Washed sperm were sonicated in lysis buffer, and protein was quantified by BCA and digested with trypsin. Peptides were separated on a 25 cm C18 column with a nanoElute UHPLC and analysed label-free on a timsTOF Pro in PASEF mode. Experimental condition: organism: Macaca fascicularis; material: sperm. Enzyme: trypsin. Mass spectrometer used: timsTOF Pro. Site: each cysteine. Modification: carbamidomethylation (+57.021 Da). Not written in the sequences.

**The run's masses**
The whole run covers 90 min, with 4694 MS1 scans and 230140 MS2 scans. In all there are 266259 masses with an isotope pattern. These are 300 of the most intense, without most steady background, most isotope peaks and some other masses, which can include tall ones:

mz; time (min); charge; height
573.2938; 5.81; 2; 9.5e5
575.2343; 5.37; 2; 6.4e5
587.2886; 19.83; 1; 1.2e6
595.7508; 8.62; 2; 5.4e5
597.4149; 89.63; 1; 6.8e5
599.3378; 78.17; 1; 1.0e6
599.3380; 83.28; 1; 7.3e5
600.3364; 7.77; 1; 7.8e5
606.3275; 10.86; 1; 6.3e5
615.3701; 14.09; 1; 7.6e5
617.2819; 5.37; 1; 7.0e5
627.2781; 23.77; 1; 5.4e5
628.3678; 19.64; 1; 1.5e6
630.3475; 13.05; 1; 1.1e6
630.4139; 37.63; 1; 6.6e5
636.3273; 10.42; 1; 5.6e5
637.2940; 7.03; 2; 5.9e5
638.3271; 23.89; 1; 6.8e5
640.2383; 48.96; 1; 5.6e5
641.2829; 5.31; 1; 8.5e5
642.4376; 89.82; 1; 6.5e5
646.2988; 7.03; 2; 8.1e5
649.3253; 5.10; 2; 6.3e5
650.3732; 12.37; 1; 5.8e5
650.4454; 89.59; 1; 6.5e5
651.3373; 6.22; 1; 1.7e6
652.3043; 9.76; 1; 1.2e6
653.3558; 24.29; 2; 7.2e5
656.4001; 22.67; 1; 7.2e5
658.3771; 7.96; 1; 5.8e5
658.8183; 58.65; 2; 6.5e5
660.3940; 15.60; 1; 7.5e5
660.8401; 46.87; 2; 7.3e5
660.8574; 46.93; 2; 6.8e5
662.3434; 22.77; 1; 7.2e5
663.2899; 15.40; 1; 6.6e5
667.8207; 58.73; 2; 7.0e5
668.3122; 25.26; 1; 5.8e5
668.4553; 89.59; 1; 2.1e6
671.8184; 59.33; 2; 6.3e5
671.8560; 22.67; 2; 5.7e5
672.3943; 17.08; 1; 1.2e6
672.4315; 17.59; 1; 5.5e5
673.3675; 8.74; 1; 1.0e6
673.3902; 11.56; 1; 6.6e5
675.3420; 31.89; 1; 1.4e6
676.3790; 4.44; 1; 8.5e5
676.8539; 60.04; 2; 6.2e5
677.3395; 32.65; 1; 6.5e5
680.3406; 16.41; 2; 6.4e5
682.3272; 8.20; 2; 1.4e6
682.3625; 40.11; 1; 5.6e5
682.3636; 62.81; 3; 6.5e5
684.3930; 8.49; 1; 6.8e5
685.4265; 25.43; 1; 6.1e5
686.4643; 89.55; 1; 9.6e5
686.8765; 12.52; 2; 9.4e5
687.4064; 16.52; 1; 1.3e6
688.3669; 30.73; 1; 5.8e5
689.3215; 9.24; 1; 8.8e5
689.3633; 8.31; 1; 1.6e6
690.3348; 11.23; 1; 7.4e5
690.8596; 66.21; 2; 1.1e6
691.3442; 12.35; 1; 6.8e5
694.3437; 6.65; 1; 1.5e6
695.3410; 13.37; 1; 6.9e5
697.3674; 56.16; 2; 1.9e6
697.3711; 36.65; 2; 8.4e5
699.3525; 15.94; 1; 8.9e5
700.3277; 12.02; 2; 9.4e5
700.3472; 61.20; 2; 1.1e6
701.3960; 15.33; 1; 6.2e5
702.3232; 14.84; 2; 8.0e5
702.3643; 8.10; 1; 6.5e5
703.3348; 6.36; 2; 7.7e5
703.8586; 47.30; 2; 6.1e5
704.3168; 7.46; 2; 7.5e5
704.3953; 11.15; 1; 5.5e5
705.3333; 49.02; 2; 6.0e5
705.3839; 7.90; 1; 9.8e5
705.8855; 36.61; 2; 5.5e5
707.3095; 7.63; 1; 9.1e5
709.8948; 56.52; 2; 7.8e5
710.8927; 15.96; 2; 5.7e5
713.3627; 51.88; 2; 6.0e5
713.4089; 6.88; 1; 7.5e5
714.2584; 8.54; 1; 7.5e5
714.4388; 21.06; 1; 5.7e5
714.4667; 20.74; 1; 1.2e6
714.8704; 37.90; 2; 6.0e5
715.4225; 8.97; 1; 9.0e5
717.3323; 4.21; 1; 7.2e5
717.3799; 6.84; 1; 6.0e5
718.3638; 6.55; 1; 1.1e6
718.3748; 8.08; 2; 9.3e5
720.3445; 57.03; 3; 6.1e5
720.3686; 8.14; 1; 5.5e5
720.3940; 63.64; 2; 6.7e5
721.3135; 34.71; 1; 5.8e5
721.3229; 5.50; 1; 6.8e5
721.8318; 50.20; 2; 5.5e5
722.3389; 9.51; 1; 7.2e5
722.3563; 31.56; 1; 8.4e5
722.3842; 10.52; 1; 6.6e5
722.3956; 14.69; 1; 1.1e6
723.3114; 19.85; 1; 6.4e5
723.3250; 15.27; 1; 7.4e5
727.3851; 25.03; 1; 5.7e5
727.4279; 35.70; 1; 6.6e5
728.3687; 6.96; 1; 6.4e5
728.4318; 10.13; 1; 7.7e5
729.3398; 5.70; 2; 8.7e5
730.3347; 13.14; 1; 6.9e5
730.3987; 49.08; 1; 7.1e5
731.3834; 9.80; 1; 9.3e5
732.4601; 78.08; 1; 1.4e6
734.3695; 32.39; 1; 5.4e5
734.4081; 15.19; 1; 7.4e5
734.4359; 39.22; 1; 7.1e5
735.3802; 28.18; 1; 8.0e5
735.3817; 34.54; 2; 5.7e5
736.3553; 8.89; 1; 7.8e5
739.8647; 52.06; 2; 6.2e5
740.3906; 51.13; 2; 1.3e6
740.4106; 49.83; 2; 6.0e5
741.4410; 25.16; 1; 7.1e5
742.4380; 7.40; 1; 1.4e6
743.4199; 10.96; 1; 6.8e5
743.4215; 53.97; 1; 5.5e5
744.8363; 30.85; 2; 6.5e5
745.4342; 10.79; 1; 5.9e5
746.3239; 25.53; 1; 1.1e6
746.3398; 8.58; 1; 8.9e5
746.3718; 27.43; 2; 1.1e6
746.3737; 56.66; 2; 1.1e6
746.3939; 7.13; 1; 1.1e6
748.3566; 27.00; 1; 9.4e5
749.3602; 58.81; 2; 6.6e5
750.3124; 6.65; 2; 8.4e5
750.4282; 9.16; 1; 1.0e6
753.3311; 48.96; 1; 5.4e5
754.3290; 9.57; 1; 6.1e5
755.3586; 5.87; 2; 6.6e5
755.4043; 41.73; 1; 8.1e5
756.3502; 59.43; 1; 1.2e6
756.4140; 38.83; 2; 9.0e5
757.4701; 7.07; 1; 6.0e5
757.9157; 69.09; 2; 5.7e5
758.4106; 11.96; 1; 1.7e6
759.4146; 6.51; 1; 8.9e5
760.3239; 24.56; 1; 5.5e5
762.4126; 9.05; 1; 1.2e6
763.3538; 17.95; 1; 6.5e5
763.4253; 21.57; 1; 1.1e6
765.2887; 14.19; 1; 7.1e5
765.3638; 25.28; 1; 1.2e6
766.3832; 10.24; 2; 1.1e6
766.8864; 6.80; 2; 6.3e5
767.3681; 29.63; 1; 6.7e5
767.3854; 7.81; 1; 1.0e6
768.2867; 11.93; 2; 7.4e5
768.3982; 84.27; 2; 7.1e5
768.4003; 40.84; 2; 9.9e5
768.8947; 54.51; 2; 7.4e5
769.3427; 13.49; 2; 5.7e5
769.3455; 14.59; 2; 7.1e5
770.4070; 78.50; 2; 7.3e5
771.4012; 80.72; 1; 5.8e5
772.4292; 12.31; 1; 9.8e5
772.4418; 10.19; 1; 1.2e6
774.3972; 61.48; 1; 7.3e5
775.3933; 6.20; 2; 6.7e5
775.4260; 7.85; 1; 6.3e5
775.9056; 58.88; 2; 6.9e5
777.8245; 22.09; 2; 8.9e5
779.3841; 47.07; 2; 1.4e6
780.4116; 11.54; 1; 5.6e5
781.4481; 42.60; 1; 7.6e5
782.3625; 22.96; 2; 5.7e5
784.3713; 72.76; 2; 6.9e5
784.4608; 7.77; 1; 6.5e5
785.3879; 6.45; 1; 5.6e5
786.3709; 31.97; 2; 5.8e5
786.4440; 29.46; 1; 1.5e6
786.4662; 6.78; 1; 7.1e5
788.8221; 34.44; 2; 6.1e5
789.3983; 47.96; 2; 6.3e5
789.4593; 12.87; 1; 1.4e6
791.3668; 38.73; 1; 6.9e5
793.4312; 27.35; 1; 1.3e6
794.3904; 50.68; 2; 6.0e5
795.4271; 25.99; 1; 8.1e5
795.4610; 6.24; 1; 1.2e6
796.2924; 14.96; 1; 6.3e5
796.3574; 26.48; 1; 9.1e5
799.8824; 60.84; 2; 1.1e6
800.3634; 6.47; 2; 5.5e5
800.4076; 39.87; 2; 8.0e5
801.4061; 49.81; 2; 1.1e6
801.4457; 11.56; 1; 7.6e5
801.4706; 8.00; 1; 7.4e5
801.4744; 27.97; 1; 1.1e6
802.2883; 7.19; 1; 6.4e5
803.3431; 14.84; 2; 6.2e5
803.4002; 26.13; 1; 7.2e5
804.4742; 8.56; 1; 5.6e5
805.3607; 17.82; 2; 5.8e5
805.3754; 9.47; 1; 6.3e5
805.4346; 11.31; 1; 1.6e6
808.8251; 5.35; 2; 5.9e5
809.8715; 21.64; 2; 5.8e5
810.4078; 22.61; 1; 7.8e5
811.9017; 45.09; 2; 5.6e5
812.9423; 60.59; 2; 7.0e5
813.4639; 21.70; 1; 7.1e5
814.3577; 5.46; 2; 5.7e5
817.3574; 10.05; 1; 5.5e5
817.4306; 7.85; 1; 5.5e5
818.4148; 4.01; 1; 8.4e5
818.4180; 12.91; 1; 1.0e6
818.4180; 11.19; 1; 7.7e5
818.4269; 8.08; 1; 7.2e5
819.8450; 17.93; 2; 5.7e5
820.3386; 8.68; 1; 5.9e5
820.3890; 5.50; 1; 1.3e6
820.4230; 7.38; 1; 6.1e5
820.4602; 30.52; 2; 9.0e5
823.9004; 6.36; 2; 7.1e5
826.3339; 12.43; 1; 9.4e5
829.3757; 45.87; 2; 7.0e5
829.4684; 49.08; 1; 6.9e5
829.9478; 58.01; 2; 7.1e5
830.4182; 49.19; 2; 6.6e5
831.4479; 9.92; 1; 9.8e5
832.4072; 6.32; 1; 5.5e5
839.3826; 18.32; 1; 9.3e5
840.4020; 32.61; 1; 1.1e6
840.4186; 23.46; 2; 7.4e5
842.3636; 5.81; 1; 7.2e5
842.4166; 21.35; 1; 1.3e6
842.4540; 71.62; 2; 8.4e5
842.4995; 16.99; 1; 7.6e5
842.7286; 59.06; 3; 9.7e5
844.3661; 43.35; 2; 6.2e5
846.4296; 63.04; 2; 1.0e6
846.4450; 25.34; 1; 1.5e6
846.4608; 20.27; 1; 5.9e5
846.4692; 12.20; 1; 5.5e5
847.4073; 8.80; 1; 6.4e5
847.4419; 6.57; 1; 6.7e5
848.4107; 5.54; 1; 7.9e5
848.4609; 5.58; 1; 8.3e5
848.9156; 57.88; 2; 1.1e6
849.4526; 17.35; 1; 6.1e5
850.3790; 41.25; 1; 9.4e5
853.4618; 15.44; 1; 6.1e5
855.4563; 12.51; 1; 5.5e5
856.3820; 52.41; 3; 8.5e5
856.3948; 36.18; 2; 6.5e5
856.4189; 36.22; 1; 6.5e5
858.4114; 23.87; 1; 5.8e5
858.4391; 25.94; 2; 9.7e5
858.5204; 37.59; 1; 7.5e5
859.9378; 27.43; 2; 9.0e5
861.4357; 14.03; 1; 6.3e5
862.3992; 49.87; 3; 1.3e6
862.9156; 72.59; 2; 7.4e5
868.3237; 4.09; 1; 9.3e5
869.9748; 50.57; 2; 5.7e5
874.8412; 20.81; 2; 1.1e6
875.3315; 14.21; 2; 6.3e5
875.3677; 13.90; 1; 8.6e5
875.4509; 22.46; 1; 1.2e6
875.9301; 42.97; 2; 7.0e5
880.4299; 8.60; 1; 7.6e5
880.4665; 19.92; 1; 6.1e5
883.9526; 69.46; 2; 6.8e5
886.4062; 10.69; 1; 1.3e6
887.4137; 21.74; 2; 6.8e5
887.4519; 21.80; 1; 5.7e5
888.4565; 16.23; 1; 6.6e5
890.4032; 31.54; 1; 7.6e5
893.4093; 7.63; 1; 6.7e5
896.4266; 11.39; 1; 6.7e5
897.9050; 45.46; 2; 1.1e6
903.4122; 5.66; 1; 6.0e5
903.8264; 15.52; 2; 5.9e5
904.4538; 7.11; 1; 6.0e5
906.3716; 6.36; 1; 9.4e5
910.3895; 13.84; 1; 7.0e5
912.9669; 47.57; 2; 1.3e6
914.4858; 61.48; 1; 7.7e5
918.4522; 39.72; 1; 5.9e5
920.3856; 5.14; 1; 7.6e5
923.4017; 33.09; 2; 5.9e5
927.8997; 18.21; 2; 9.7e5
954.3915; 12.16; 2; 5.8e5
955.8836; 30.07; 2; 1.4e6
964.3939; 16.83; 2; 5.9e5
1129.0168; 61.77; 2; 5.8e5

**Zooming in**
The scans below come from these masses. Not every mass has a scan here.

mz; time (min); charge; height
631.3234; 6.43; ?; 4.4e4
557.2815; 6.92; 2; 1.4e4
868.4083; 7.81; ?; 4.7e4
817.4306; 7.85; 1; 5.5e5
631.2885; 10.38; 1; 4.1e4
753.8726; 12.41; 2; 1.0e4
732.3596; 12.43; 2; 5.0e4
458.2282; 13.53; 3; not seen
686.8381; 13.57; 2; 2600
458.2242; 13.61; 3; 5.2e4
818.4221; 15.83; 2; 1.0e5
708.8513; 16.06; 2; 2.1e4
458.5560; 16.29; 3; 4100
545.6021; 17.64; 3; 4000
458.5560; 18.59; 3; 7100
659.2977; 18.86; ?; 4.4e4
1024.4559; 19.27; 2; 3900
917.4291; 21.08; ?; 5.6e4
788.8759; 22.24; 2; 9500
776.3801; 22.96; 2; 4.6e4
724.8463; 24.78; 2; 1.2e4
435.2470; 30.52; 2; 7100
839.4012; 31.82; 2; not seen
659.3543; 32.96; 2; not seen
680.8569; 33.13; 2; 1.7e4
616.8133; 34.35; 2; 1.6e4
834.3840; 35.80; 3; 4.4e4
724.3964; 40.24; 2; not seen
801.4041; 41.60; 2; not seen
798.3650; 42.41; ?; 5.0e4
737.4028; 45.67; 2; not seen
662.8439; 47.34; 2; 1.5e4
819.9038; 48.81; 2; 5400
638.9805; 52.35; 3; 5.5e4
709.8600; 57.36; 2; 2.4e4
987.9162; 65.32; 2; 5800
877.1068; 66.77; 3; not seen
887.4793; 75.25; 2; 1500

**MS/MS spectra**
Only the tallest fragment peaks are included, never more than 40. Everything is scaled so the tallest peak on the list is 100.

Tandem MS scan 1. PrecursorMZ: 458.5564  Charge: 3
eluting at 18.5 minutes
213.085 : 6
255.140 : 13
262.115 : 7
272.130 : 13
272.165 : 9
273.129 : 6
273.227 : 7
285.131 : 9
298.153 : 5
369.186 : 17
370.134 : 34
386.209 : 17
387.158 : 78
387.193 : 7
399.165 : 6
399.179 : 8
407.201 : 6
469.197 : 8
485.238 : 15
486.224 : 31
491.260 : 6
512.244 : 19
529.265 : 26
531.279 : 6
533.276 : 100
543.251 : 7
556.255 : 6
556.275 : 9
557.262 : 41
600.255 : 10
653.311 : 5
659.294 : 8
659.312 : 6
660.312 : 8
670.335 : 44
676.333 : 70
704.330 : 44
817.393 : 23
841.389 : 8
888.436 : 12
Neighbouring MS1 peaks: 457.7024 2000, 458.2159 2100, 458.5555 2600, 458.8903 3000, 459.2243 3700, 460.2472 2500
Ranked matches:
1. RN[Deamidated]DVAFHFNPR: firm
Fragment matches:
255.140	y2-NH3
262.115	FN internal
272.130	b2
272.165	y2
285.131	FH internal
369.186	y3-NH3
370.134	b3-NH3
386.209	y3
387.158	b3
469.197	b4-NH3
486.224	b4
529.265	a5
533.276	y4
543.251	y9-NH3++
557.262	b5
653.311	y5-NH3
670.335	y5
676.333	a6
704.330	b6
817.393	y6
841.389	b7
888.436	y7

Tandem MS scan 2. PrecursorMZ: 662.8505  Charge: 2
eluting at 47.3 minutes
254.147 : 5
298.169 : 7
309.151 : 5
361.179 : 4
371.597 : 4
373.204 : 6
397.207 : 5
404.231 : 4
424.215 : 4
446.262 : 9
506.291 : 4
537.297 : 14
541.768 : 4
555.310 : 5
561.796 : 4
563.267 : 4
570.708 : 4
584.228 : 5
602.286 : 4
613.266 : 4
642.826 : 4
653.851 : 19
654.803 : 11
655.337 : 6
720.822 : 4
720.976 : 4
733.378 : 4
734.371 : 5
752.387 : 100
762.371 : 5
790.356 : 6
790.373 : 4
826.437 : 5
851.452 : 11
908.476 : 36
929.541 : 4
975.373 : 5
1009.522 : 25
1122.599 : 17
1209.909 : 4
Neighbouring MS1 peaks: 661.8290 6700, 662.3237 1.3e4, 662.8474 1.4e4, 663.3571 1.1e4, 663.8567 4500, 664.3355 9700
Ranked matches:
1. TTLTGVPEEHIK: firm
Fragment matches:
254.147	GVP internal
373.204	TLTG internal
555.310	b6-H2O
653.851	p-H2O++
655.337	y5
734.371	y6-H2O
752.387	y6
851.452	y7
908.476	y8
1009.522	y9
1122.599	y10

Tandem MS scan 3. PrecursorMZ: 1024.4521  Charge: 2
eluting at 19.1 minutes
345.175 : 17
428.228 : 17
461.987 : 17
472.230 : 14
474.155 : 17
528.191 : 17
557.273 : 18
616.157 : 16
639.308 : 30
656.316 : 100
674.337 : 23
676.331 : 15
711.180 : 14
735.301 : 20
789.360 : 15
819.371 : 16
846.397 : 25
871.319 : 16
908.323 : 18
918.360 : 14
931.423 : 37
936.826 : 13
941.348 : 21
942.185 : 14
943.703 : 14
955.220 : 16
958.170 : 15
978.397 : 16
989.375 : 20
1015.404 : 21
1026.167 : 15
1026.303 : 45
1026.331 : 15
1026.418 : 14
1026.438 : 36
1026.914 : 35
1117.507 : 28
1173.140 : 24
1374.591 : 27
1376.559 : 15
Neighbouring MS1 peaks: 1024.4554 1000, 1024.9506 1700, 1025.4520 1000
Ranked matches:
1. AATDITTPCPSSPESPSSSR: tentative
Fragment matches:
656.316	b7-H2O
674.337	b7
846.397	y8
931.423	b9
1117.507	y11
1374.591	y13

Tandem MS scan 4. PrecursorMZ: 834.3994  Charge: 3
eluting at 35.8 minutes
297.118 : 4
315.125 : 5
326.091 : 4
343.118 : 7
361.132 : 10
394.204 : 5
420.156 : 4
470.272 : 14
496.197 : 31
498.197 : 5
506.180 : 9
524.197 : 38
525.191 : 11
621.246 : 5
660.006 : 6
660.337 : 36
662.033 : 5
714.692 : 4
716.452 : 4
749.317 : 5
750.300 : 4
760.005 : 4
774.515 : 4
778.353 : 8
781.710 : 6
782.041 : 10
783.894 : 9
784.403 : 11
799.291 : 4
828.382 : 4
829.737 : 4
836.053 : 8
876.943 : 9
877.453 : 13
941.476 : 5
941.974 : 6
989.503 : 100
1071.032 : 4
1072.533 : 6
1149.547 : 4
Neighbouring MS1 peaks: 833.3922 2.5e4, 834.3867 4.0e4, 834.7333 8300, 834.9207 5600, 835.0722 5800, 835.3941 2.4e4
Ranked matches:
1. SASDYPQSVSLQSGPGHYAVPTPR: good
Fragment matches:
343.118	b4-H2O
361.132	b4
470.272	y4
496.197	a5
506.180	b5-H2O
524.197	b5
621.246	b6
749.317	b7
781.710	y22+++
782.041	y22+++ 13C
783.894	y15++
828.382	p-H2O+++
876.943	y17++
877.453	y17++ 13C
989.503	y19++
1071.032	y20++

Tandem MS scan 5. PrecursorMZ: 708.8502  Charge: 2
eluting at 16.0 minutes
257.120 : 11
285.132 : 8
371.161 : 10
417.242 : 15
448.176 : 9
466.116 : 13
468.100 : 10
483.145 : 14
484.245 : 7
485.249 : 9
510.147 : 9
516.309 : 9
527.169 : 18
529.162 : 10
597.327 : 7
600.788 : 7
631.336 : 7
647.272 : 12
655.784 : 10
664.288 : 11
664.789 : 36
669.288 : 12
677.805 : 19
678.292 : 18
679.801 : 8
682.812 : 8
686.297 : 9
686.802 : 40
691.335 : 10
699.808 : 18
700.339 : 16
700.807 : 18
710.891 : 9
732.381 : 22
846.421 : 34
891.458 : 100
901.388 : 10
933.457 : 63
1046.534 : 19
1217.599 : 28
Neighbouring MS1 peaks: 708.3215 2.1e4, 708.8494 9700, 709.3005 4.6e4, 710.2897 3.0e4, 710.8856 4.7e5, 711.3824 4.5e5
Ranked matches:
1. AQGNLSNTDVQAAK: firm
Fragment matches:
257.120	b3
371.161	b4
417.242	y4
484.245	b5
516.309	y5
600.788	y12-NH3++
631.336	y6
700.339	p-NH3++
732.381	y7
846.421	y8
901.388	b9
933.457	y9
1046.534	y10
1217.599	y12

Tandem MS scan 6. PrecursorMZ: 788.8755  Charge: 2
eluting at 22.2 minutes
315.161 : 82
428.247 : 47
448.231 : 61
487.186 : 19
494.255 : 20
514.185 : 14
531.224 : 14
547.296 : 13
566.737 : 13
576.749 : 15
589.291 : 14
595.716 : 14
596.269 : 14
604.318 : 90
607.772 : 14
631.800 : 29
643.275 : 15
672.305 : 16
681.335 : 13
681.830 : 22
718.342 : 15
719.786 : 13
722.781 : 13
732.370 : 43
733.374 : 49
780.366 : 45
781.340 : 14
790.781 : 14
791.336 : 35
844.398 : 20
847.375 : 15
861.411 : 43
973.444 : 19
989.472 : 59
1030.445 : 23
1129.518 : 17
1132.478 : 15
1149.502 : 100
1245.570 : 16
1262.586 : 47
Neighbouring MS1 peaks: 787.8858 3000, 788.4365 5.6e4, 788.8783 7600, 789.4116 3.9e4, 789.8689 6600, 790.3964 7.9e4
Ranked matches:
1. SQVLCQEQGVCIR: firm
Fragment matches:
315.161	b3
428.247	b4
448.231	y3
547.296	y4
566.737	y9-NH3++
604.318	y5
631.800	y10++
681.335	y11++
732.370	y6
780.366	p-NH3++
844.398	y7-NH3
861.411	y7
973.444	b8
989.472	y8
1030.445	b9
1129.518	b10
1132.478	y9-NH3
1149.502	y9
1245.570	y10-NH3
1262.586	y10

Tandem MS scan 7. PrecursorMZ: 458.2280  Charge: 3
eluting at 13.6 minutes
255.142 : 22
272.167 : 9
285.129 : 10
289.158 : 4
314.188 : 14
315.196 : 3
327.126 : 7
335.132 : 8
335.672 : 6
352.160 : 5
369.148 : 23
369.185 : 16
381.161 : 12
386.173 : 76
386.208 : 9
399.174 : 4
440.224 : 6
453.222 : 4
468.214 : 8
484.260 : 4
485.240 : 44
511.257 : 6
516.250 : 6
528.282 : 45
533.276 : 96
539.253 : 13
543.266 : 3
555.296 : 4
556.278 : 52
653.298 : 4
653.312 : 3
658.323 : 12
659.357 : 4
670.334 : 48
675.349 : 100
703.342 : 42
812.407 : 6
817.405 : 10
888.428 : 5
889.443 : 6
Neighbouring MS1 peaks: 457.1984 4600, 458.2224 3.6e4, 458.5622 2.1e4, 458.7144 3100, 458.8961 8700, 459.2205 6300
Compared with scan 1, this peptide measures about 0.99 Da lighter. Shared peaks include scan 1's y2, y3, y4, y5, y6 and y7. Shifted by that mass: that scan's b3 to 386.173, b4 to 485.240, b5 to 556.278, b6 to 703.342.
Ranked matches:
1. RNDVAFHFNPR: firm
Fragment matches:
255.142	y2-NH3
272.167	y2
285.129	FH internal
335.672	y5++
369.148	b3-NH3
369.185	y3-NH3
386.173	b3
386.208	y3
399.174	HFN internal
468.214	b4-NH3
485.240	b4
516.250	y4-NH3
528.282	a5
533.276	y4
539.253	b5-NH3
556.278	b5
653.312	y5-NH3
670.334	y5
675.349	a6
703.342	b6
817.405	y6
888.428	y7

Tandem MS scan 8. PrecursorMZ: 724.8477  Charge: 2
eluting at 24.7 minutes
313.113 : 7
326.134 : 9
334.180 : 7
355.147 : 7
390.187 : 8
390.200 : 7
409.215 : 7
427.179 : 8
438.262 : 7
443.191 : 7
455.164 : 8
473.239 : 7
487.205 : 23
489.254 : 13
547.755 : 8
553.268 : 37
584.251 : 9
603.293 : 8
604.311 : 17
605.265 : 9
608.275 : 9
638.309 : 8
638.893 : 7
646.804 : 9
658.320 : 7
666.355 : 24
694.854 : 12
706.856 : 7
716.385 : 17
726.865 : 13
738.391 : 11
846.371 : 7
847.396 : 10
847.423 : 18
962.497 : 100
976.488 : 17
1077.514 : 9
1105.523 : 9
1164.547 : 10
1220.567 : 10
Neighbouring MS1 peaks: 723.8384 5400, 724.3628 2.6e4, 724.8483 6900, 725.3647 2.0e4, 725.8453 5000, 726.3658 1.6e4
Ranked matches:
1. GVQSDPQALGSFSR: firm
Fragment matches:
409.215	y3
473.239	y9-NH3++
487.205	b5
553.268	y5
584.251	b6
638.309	y12-NH3++
646.804	y12++
666.355	y6
847.423	y8-H2O
962.497	y9
1077.514	y10
1164.547	y11

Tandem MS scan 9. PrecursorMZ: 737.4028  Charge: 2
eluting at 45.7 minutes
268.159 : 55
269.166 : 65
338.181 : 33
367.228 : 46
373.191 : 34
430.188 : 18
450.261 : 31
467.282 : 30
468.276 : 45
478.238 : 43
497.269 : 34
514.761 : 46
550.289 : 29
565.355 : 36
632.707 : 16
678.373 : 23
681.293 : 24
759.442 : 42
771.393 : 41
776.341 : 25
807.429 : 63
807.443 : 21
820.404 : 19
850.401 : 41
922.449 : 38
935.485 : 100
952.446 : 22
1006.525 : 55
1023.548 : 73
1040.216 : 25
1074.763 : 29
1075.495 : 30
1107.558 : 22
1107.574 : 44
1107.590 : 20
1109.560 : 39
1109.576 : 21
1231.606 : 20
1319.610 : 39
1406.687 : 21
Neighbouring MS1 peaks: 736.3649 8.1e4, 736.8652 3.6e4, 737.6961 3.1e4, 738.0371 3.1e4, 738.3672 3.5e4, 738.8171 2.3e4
Ranked matches:
1. [Delta:H(2)C(2)]-AGLVTAQENLLYR: good
Fragment matches:
268.159	b3
338.181	y2
367.228	b4
430.188	TAQE internal
450.261	b5-H2O
468.276	b5
807.429	y6
935.485	y7
1006.525	y8
1023.548	b10
1107.574	y9

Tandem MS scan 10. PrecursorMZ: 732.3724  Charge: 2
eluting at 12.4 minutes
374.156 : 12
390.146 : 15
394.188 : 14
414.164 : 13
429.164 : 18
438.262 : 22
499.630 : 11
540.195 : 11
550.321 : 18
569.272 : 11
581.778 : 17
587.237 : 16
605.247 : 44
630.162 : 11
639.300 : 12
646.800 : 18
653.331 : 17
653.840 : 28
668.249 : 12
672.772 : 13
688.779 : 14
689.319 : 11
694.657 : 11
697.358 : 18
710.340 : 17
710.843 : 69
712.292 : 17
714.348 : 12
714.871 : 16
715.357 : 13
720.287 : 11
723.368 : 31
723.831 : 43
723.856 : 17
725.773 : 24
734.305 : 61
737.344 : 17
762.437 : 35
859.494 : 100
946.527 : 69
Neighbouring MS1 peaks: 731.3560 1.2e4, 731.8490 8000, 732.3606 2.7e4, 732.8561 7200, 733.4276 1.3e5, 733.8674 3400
Ranked matches:
1. ASGSSQSPPNLKYK: good
Fragment matches:
438.262	y3
569.272	b12-NH3++
587.237	b7-H2O
605.247	b7
653.331	y12++
723.368	p-H2O++
723.856	p-NH3++
762.437	y6
859.494	y7
946.527	y8

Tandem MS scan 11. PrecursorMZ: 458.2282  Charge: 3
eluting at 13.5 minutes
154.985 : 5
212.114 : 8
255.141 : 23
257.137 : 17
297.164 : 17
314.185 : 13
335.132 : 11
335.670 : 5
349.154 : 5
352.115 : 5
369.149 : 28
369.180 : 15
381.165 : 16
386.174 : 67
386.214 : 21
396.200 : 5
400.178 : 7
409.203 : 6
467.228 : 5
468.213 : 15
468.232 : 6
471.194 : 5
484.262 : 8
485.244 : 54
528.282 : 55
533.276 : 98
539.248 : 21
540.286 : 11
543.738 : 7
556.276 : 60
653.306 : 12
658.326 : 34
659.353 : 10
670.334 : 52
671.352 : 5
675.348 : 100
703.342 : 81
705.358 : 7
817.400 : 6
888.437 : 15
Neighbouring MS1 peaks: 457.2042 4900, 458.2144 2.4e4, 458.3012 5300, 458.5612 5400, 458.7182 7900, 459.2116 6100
Same precursor as scan 7 and at about the same time. Recurring here: scan 7's b5, b6, y3, y4, y5, y5++, y6 and y7.
Ranked matches:
1. RNDVAFHFNPR: firm
Fragment matches:
255.141	y2-NH3
335.670	y5++
369.149	b3-NH3
369.180	y3-NH3
386.174	b3
386.214	y3
400.178	NDVA internal
409.203	y6++
467.228	b4-H2O
468.213	b4-NH3
485.244	b4
528.282	a5
533.276	y4
539.248	b5-NH3
556.276	b5
653.306	y5-NH3
670.334	y5
675.348	a6
703.342	b6
817.400	y6
888.437	y7

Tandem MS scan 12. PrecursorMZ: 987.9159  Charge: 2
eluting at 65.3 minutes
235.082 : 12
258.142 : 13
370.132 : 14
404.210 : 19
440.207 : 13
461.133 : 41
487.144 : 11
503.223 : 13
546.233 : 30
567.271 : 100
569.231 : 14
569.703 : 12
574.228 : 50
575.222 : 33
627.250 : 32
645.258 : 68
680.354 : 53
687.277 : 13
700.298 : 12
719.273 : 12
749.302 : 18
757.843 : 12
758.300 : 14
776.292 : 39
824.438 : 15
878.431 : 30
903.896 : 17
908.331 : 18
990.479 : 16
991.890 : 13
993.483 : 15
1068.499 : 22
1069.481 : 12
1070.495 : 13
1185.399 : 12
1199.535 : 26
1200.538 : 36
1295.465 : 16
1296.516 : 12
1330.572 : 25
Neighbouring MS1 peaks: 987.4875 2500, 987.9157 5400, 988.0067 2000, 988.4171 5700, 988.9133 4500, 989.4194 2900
Ranked matches:
1. GGGCELAMMCDIIYAGEK: good
Fragment matches:
258.142	y2-H2O
404.210	y4
461.133	b5
567.271	y5
574.228	b6
627.250	b7-H2O
645.258	b7
680.354	y6
757.843	y13++
758.300	b8-H2O
776.292	b8
1068.499	y9
1199.535	y10
1200.538	y10 13C
1295.465	b12
1330.572	y11

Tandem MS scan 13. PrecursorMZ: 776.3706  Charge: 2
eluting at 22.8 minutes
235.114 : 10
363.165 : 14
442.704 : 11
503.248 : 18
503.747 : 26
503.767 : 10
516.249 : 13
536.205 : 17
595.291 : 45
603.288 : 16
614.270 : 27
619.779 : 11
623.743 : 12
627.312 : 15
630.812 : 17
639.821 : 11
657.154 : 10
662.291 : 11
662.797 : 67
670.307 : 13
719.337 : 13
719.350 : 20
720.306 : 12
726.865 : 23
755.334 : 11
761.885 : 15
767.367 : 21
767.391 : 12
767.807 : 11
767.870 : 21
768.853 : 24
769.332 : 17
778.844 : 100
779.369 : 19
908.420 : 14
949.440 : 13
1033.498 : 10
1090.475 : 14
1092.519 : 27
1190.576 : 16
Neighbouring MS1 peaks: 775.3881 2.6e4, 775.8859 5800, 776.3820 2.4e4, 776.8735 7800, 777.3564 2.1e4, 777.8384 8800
Ranked matches:
1. YQAPSPPAHSGFHR: good
Fragment matches:
363.165	b3
503.248	y9++
595.291	y11++
603.288	y5
630.812	y12++
767.367	p-H2O++
767.870	p-H2O++ 13C
949.440	b9
1092.519	y10

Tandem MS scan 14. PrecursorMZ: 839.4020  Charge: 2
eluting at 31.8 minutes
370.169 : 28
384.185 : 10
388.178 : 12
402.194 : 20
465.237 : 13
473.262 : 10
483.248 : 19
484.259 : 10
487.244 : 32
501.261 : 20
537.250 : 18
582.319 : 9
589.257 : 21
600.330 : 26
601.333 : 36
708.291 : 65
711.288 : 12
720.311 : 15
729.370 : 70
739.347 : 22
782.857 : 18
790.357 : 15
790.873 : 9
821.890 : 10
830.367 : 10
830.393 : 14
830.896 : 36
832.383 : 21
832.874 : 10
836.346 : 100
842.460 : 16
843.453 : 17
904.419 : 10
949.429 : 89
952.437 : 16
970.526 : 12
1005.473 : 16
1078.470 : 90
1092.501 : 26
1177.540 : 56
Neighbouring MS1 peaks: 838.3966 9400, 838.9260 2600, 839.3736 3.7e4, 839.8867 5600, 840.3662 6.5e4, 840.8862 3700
Ranked matches:
1. ISGGSVVELQGDEMTR: firm
Fragment matches:
384.185	b5-H2O
402.194	b5
483.248	b6-H2O
501.261	b6
582.319	b7-H2O
600.330	b7
708.291	y6
729.370	b8
739.347	y14++
782.857	y15++
830.393	p-H2O++
836.346	y7
842.460	b9
949.429	y8
1078.470	y9
1177.540	y10

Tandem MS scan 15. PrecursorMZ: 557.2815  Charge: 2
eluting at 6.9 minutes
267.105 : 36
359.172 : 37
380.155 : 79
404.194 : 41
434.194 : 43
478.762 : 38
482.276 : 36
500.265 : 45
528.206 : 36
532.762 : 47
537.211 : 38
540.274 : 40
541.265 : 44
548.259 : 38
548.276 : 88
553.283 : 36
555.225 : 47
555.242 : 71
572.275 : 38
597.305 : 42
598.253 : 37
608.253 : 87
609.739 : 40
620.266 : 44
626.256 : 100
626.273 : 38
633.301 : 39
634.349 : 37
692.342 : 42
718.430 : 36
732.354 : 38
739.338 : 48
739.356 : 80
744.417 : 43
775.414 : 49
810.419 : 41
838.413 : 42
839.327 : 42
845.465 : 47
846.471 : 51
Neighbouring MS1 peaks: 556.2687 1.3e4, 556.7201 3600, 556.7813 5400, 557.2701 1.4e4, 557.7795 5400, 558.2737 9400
Ranked matches:
1. HMQASALVEK: firm
Fragment matches:
548.276	p-H2O++
555.242	b5
608.253	b6-H2O
626.273	b6
739.356	b7
838.413	b8
845.465	y8
846.471	y8 13C

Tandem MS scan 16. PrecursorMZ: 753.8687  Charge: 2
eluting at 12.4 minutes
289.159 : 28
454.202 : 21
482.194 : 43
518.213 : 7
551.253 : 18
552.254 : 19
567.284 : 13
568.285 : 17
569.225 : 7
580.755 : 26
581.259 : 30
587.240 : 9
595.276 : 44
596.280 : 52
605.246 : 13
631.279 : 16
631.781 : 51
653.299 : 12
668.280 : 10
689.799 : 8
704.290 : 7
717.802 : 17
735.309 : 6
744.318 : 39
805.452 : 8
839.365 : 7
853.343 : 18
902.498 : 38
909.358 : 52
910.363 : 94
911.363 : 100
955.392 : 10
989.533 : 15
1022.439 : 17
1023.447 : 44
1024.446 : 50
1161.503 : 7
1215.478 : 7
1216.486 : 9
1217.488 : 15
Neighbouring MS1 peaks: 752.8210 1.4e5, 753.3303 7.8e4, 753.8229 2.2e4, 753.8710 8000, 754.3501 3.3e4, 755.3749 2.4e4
Ranked matches:
1. ASGSSQSPPNLK[Carbamyl]YK: speculative
2. ASGSSQSPPNLKYK[Carbamyl]: speculative
Too few site-determining ions to place the modification firmly.
Fragment matches (first sequence):
518.213	b6
587.240	b7-H2O
605.246	b7
805.452	y6
902.498	y7
989.533	y8

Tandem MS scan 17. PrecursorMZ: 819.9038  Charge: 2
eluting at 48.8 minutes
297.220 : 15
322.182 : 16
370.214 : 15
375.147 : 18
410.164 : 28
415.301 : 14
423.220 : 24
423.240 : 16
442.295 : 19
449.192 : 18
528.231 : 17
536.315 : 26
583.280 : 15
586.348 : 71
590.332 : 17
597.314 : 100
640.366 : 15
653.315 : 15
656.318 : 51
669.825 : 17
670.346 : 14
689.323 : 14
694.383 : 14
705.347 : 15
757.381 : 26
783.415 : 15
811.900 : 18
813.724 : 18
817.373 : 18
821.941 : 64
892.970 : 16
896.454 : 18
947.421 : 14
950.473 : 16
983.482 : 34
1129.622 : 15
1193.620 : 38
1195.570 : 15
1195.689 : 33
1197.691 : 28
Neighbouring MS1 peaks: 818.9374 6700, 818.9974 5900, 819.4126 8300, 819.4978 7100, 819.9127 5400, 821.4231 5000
Ranked matches:
1. ASTADPLSNM[Oxidation]VLTFR: good
Fragment matches:
322.182	y2
375.147	STAD internal
536.315	y4
597.314	y10++
656.318	b7
896.454	y7
983.482	y8
1129.622	y10-CH4SO
1193.620	y10

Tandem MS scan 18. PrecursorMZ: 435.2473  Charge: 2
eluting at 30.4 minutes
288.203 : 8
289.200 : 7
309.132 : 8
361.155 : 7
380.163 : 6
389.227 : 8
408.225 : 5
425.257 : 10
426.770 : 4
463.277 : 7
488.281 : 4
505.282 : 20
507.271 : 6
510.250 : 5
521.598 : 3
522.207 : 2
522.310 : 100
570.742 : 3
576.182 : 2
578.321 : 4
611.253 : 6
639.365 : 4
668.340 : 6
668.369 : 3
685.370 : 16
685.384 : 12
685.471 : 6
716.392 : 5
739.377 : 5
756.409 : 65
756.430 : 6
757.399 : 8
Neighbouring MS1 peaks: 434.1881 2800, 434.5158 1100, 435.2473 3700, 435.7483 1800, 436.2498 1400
Ranked matches:
1. IAYPHLR: firm
Fragment matches:
288.203	y2
408.225	y3-NH3
425.257	y3
505.282	y4-NH3
522.310	y4
668.340	y5-NH3
685.384	y5
739.377	y6-NH3
756.409	y6

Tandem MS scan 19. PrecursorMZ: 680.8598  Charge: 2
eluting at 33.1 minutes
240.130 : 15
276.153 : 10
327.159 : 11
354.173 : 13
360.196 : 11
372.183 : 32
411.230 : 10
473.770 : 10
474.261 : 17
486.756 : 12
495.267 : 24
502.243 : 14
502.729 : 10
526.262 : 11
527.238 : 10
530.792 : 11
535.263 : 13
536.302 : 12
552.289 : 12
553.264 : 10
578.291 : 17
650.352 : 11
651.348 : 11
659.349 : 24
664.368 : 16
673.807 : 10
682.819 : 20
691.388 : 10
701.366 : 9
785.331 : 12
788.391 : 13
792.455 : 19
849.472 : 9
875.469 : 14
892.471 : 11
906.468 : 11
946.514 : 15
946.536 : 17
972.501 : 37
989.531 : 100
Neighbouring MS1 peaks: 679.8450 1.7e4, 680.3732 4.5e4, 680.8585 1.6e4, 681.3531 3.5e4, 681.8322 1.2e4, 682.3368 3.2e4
Ranked matches: unidentified

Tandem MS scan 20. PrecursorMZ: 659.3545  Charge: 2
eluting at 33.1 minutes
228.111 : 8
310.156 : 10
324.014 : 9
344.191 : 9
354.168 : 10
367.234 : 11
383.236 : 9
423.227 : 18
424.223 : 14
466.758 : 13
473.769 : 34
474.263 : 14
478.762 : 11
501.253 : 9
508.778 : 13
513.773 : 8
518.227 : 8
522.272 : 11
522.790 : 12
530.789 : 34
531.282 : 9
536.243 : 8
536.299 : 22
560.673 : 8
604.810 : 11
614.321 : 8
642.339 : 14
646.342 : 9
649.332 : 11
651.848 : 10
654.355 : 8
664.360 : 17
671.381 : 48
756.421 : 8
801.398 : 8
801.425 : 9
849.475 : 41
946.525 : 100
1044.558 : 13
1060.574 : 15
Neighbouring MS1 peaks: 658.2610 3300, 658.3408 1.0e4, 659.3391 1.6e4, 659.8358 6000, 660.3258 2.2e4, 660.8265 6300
Ranked matches:
1. GSLNPGKQLFEK: firm
Fragment matches:
354.168	b4-H2O
423.227	y3
473.769	y8++
522.272	y9-NH3++
530.789	y9++
536.299	y4
646.342	y5-H2O
654.355	b7
664.360	y5
671.381	PGKQLF internal
849.475	y7
946.525	y8
1060.574	y9

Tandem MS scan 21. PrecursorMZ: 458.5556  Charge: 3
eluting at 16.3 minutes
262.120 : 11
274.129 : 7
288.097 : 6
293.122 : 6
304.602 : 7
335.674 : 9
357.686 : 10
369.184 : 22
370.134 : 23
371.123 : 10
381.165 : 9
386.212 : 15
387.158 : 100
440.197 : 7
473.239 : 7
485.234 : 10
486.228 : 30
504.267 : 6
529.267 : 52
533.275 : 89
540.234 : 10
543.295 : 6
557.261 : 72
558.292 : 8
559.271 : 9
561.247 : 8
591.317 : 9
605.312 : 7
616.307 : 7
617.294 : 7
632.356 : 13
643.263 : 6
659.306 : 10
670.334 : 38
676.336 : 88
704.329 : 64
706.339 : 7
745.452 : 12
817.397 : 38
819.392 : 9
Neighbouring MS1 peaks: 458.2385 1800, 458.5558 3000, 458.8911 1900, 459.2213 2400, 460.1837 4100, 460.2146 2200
Same precursor as scan 1, but 2 min earlier. The peaks in common include that scan's b3, b4, b5, b6, y3, y4, y5 and y6.
Ranked matches:
1. RN[Deamidated]DVAFHFNPR: good
Fragment matches:
335.674	y5++
369.184	y3-NH3
370.134	b3-NH3
386.212	y3
387.158	b3
486.228	b4
529.267	a5
533.275	y4
540.234	b5-NH3
557.261	b5
670.334	y5
676.336	a6
704.329	b6
817.397	y6

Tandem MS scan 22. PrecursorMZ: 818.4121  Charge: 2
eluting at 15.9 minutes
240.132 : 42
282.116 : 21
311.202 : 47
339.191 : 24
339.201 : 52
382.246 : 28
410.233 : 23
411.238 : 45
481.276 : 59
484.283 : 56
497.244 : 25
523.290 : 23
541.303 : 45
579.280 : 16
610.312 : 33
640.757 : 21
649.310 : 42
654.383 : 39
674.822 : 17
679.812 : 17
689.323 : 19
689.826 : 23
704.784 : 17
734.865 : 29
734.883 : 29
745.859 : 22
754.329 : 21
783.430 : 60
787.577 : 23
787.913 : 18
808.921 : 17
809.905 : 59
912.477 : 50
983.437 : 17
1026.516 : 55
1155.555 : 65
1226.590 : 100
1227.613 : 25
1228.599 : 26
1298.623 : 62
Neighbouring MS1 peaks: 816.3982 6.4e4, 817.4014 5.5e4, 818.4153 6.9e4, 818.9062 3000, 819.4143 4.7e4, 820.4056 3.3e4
Ranked matches:
1. PAAVAAENEEIGSHIK: firm
Fragment matches:
240.132	b3
282.116	GSH internal
311.202	a4
339.201	b4
410.233	b5
481.276	b6
484.283	y4
523.290	y5-H2O
541.303	y5
610.312	b7
649.310	y12++
654.383	y6
679.812	b14-H2O++
783.430	y7
809.905	p-NH3++
912.477	y8
1026.516	y9
1155.555	y10
1226.590	y11

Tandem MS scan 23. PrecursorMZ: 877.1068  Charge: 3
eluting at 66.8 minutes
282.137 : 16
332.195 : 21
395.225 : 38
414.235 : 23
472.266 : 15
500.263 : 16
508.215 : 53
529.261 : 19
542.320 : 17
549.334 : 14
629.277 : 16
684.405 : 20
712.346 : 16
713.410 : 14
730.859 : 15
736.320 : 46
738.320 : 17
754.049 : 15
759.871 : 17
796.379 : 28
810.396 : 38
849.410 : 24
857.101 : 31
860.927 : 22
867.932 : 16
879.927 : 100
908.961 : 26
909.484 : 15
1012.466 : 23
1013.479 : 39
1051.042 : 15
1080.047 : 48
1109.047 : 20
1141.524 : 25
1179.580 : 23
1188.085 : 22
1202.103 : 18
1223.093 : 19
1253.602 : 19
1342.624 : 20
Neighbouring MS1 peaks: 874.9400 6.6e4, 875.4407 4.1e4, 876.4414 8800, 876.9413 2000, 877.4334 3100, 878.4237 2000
Ranked matches:
1. AIADTGANVVVTGGK[Carbamyl]VADMALHYANK: speculative
2. AIADTGANVVVTGGKVADMALHYANK[Carbamyl]: speculative
Too few site-determining ions to place the modification firmly.
Fragment matches (first sequence):
332.195	y3
529.261	b6
730.859	y13++
796.379	b9-NH3
908.961	y17++
1051.042	y20++
1223.093	y24++

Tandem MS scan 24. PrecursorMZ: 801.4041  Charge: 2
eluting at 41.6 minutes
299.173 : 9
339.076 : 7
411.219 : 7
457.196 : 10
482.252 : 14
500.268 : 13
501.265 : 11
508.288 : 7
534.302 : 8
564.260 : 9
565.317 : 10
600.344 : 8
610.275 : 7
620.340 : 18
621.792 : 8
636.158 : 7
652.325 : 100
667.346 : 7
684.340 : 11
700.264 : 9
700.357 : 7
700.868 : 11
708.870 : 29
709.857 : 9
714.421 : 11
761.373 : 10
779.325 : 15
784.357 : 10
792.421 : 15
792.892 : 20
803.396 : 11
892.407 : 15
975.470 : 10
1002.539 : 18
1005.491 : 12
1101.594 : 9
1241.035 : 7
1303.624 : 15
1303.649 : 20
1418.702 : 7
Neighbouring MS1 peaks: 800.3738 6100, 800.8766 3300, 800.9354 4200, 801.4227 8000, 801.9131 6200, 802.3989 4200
Ranked matches:
1. GQIPTEEQVSWLSK: tentative
Fragment matches:
299.173	b3
620.340	y5
652.325	y11++
700.357	y12-NH3++
708.870	y12++
792.892	p-NH3++
1303.649	y11

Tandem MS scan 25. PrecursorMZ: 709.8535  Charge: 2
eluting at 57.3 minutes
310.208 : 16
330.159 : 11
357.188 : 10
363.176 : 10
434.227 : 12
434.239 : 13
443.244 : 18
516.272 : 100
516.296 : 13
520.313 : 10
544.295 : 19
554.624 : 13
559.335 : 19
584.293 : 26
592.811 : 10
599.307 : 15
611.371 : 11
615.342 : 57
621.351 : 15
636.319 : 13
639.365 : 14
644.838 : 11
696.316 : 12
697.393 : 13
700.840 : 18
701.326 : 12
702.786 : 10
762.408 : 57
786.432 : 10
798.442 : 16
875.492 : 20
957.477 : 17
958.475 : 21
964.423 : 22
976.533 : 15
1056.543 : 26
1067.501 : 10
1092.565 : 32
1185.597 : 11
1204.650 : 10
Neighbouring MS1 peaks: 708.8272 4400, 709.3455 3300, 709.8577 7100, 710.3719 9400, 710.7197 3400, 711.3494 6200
Ranked matches:
1. FSQVCTHLDALK: good
Fragment matches:
559.335	y5
584.293	y10-NH3++
592.811	y10++
636.319	y11++
700.840	p-H2O++
957.477	y8
1056.543	y9

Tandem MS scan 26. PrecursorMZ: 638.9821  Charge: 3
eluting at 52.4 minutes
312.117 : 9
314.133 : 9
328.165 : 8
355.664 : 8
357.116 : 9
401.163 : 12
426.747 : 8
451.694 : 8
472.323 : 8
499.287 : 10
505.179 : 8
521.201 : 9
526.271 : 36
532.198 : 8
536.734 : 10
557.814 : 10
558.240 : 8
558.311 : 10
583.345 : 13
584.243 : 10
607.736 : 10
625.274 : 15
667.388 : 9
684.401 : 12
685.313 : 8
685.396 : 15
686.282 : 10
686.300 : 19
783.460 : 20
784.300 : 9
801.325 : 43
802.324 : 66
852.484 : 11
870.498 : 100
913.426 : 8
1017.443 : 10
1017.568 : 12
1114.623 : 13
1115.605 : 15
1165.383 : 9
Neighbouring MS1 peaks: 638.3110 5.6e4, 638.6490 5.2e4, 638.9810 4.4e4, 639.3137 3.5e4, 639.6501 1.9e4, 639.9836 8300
Ranked matches:
1. RPSANCDPFSVTE[Dehydrated]ALIR: fair
2. RPSANCDPFSVT[Dehydrated]EALIR: speculative
Too few site-determining ions to place the modification firmly.
Fragment matches (first sequence):
401.163	b7++
426.747	y8-H2O++
472.323	y4
526.271	b5
557.814	y10++
558.311	y10++ 13C
583.345	y5
684.401	y6
686.300	b6
783.460	y7
784.300	b7-NH3
801.325	b7
852.484	y8-H2O
870.498	y8
1017.568	y9
1114.623	y10

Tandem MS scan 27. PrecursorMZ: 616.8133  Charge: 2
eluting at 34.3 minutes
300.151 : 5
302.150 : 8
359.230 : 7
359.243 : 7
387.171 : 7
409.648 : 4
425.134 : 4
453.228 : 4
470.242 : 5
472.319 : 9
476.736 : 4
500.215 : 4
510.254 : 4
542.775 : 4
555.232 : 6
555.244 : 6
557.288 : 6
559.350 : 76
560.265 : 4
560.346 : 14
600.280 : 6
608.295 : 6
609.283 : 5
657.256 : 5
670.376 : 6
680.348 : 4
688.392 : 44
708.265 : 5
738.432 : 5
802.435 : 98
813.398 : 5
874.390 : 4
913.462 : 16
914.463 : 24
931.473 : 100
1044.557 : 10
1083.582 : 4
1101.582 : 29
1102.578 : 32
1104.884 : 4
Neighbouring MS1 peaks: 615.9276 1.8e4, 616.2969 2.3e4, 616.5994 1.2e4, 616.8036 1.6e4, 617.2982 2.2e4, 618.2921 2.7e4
Ranked matches:
1. MGLENESLLAR: firm
Fragment matches:
300.151	GLE internal
302.150	b3
472.319	y4
542.775	y10-NH3++
559.350	y5
608.295	p-NH3++
657.256	b6-NH3
670.376	y6-H2O
688.392	y6
802.435	y7
874.390	b8
913.462	y8-H2O
931.473	y8
1044.557	y9
1101.582	y10
1102.578	y10 13C

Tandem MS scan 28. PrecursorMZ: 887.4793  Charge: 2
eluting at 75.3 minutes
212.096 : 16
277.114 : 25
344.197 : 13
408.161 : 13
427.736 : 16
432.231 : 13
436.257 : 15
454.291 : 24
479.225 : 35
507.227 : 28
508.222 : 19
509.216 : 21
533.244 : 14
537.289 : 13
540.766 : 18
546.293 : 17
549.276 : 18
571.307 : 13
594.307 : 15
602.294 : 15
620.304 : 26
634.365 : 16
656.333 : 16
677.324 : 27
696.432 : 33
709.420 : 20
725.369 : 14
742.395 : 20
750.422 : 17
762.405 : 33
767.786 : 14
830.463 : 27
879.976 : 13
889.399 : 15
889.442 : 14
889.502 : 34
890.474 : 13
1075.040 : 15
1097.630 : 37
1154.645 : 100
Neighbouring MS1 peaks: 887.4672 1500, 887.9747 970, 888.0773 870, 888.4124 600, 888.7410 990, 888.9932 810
Ranked matches:
1. FEMVLGPAVYNVPLPK: fair
Fragment matches:
277.114	b2
344.197	MVL internal
408.161	b3
454.291	y4
479.225	a4
507.227	b4
602.294	b5-H2O
620.304	b5
634.365	y12++
677.324	b6
830.463	y7
1097.630	y10
1154.645	y11

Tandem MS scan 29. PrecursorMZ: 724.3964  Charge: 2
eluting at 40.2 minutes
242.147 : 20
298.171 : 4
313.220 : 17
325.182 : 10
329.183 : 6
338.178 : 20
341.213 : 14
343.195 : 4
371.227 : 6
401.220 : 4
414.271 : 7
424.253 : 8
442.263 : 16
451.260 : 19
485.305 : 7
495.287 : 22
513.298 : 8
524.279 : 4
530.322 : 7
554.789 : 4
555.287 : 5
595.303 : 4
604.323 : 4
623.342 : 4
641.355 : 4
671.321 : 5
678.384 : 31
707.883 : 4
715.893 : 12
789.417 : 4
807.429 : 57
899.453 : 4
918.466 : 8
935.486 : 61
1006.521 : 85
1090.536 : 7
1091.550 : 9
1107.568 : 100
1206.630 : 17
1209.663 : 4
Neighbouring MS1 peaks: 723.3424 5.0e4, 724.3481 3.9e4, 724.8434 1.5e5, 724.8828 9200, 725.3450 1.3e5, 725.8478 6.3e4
Compared with scan 9, this peptide measures about 26.01 Da lighter. Recurring here: that scan's y2, y6, y7, y8 and y9. Moved by the same mass: that scan's b3 to 242.147, b4 to 341.213, b5 to 442.263.
Ranked matches:
1. AGLVTAQENLLYR: firm
Fragment matches:
242.147	b3
313.220	a4
338.178	y2
341.213	b4
371.227	GLVT internal
424.253	b5-H2O
442.263	b5
451.260	y3
485.305	a6
495.287	b6-H2O
513.298	b6
595.303	y10-NH3++
623.342	b7-H2O
641.355	b7
678.384	y5
789.417	y6-H2O
807.429	y6
918.466	y7-NH3
935.486	y7
1006.521	y8
1090.536	y9-NH3
1107.568	y9
1206.630	y10

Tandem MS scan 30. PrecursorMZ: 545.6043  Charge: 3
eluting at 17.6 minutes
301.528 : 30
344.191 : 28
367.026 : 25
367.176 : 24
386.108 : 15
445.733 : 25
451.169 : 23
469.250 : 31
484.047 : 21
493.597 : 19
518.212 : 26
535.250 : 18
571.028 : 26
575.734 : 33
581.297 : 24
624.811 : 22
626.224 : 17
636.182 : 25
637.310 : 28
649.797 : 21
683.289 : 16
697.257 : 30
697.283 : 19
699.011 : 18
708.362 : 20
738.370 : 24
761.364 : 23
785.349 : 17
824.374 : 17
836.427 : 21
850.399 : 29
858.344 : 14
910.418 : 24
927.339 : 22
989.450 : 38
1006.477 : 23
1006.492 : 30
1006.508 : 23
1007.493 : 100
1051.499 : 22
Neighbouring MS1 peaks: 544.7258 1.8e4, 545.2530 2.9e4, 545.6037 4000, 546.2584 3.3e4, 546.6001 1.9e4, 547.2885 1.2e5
Ranked matches:
1. IGDTNKPGNTDFSIR: tentative
Fragment matches:
624.811	y11++
708.362	b7-H2O
738.370	y6
761.364	y14++
989.450	y9-NH3
1006.492	y9

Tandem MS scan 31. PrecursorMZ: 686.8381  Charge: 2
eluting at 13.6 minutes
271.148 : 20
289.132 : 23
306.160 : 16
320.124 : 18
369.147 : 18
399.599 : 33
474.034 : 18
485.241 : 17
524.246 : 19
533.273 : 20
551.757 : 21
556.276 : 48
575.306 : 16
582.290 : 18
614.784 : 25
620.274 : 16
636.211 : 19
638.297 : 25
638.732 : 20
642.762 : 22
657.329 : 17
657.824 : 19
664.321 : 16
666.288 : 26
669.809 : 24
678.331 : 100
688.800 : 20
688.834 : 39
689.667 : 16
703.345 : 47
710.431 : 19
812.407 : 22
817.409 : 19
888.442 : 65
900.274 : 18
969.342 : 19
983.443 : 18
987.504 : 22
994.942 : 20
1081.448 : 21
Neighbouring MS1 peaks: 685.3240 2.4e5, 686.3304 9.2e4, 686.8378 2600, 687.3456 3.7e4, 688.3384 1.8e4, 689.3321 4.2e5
The same neutral mass as scan 7, in a different charge state and at about the same time. Shared peaks include scan 7's b4, b5, b6, y4 and y7.
Ranked matches:
1. RNDVAFHFNPR: firm
Fragment matches:
271.148	b2
369.147	b3-NH3
485.241	b4
533.273	y4
556.276	b5
678.331	p-NH3++
703.345	b6
888.442	y7
987.504	y8

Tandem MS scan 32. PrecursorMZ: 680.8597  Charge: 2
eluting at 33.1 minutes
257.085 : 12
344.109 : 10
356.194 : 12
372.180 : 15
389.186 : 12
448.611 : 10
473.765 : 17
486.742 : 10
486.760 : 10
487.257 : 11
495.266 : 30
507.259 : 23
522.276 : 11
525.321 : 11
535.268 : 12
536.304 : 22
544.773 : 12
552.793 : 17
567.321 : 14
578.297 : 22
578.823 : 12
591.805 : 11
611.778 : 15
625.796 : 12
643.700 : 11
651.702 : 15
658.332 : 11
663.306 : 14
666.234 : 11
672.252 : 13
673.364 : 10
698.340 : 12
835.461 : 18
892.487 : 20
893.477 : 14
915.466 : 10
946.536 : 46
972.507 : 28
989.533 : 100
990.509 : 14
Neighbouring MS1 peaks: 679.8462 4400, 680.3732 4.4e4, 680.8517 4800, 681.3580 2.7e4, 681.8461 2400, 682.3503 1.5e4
Ranked matches:
1. GSLNPGK[Carbamyl]QLFEK: tentative
Fragment matches:
486.760	y8-NH3++
487.257	y8-NH3++ 13C
495.266	y8++
536.304	y4
567.321	PGK[Carbamyl]QL internal
835.461	y6
892.487	y7
972.507	y8-NH3
989.533	y8

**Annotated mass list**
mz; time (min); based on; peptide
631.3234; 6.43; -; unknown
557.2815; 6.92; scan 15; HMQASALVEK
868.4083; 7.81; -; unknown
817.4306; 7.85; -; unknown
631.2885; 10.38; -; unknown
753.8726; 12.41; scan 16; ASGSSQSPPNLK[Carbamyl]YK (only a guess)
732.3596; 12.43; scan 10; ASGSSQSPPNLKYK
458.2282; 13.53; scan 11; RNDVAFHFNPR
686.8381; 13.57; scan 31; RNDVAFHFNPR
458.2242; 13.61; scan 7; RNDVAFHFNPR
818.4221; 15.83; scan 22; PAAVAAENEEIGSHIK
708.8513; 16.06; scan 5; AQGNLSNTDVQAAK
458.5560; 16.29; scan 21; RN[Deamidated]DVAFHFNPR
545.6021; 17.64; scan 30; IGDTNKPGNTDFSIR (uncertain)
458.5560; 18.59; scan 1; RN[Deamidated]DVAFHFNPR
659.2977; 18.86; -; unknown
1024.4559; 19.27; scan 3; AATDITTPCPSSPESPSSSR (uncertain)
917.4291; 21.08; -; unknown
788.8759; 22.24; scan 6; SQVLCQEQGVCIR
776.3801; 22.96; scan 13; YQAPSPPAHSGFHR
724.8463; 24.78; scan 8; GVQSDPQALGSFSR
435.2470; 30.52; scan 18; IAYPHLR
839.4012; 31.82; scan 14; ISGGSVVELQGDEMTR
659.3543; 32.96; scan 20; GSLNPGKQLFEK
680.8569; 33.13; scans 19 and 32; GSLNPGK[Carbamyl]QLFEK (only a guess)
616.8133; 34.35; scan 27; MGLENESLLAR
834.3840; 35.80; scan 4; SASDYPQSVSLQSGPGHYAVPTPR
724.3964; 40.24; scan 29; AGLVTAQENLLYR
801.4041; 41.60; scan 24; GQIPTEEQVSWLSK (uncertain)
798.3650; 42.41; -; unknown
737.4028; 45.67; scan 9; [Delta:H(2)C(2)]-AGLVTAQENLLYR
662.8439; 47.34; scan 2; TTLTGVPEEHIK
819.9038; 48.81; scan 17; ASTADPLSNM[Oxidation]VLTFR
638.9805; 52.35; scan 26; RPSANCDPFSVTE[Dehydrated]ALIR (site uncertain)
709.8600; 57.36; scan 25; FSQVCTHLDALK
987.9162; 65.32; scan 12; GGGCELAMMCDIIYAGEK
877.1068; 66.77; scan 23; AIADTGANVVVTGGK[Carbamyl]VADMALHYANK (only a guess)
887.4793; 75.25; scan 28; FEMVLGPAVYNVPLPK (uncertain)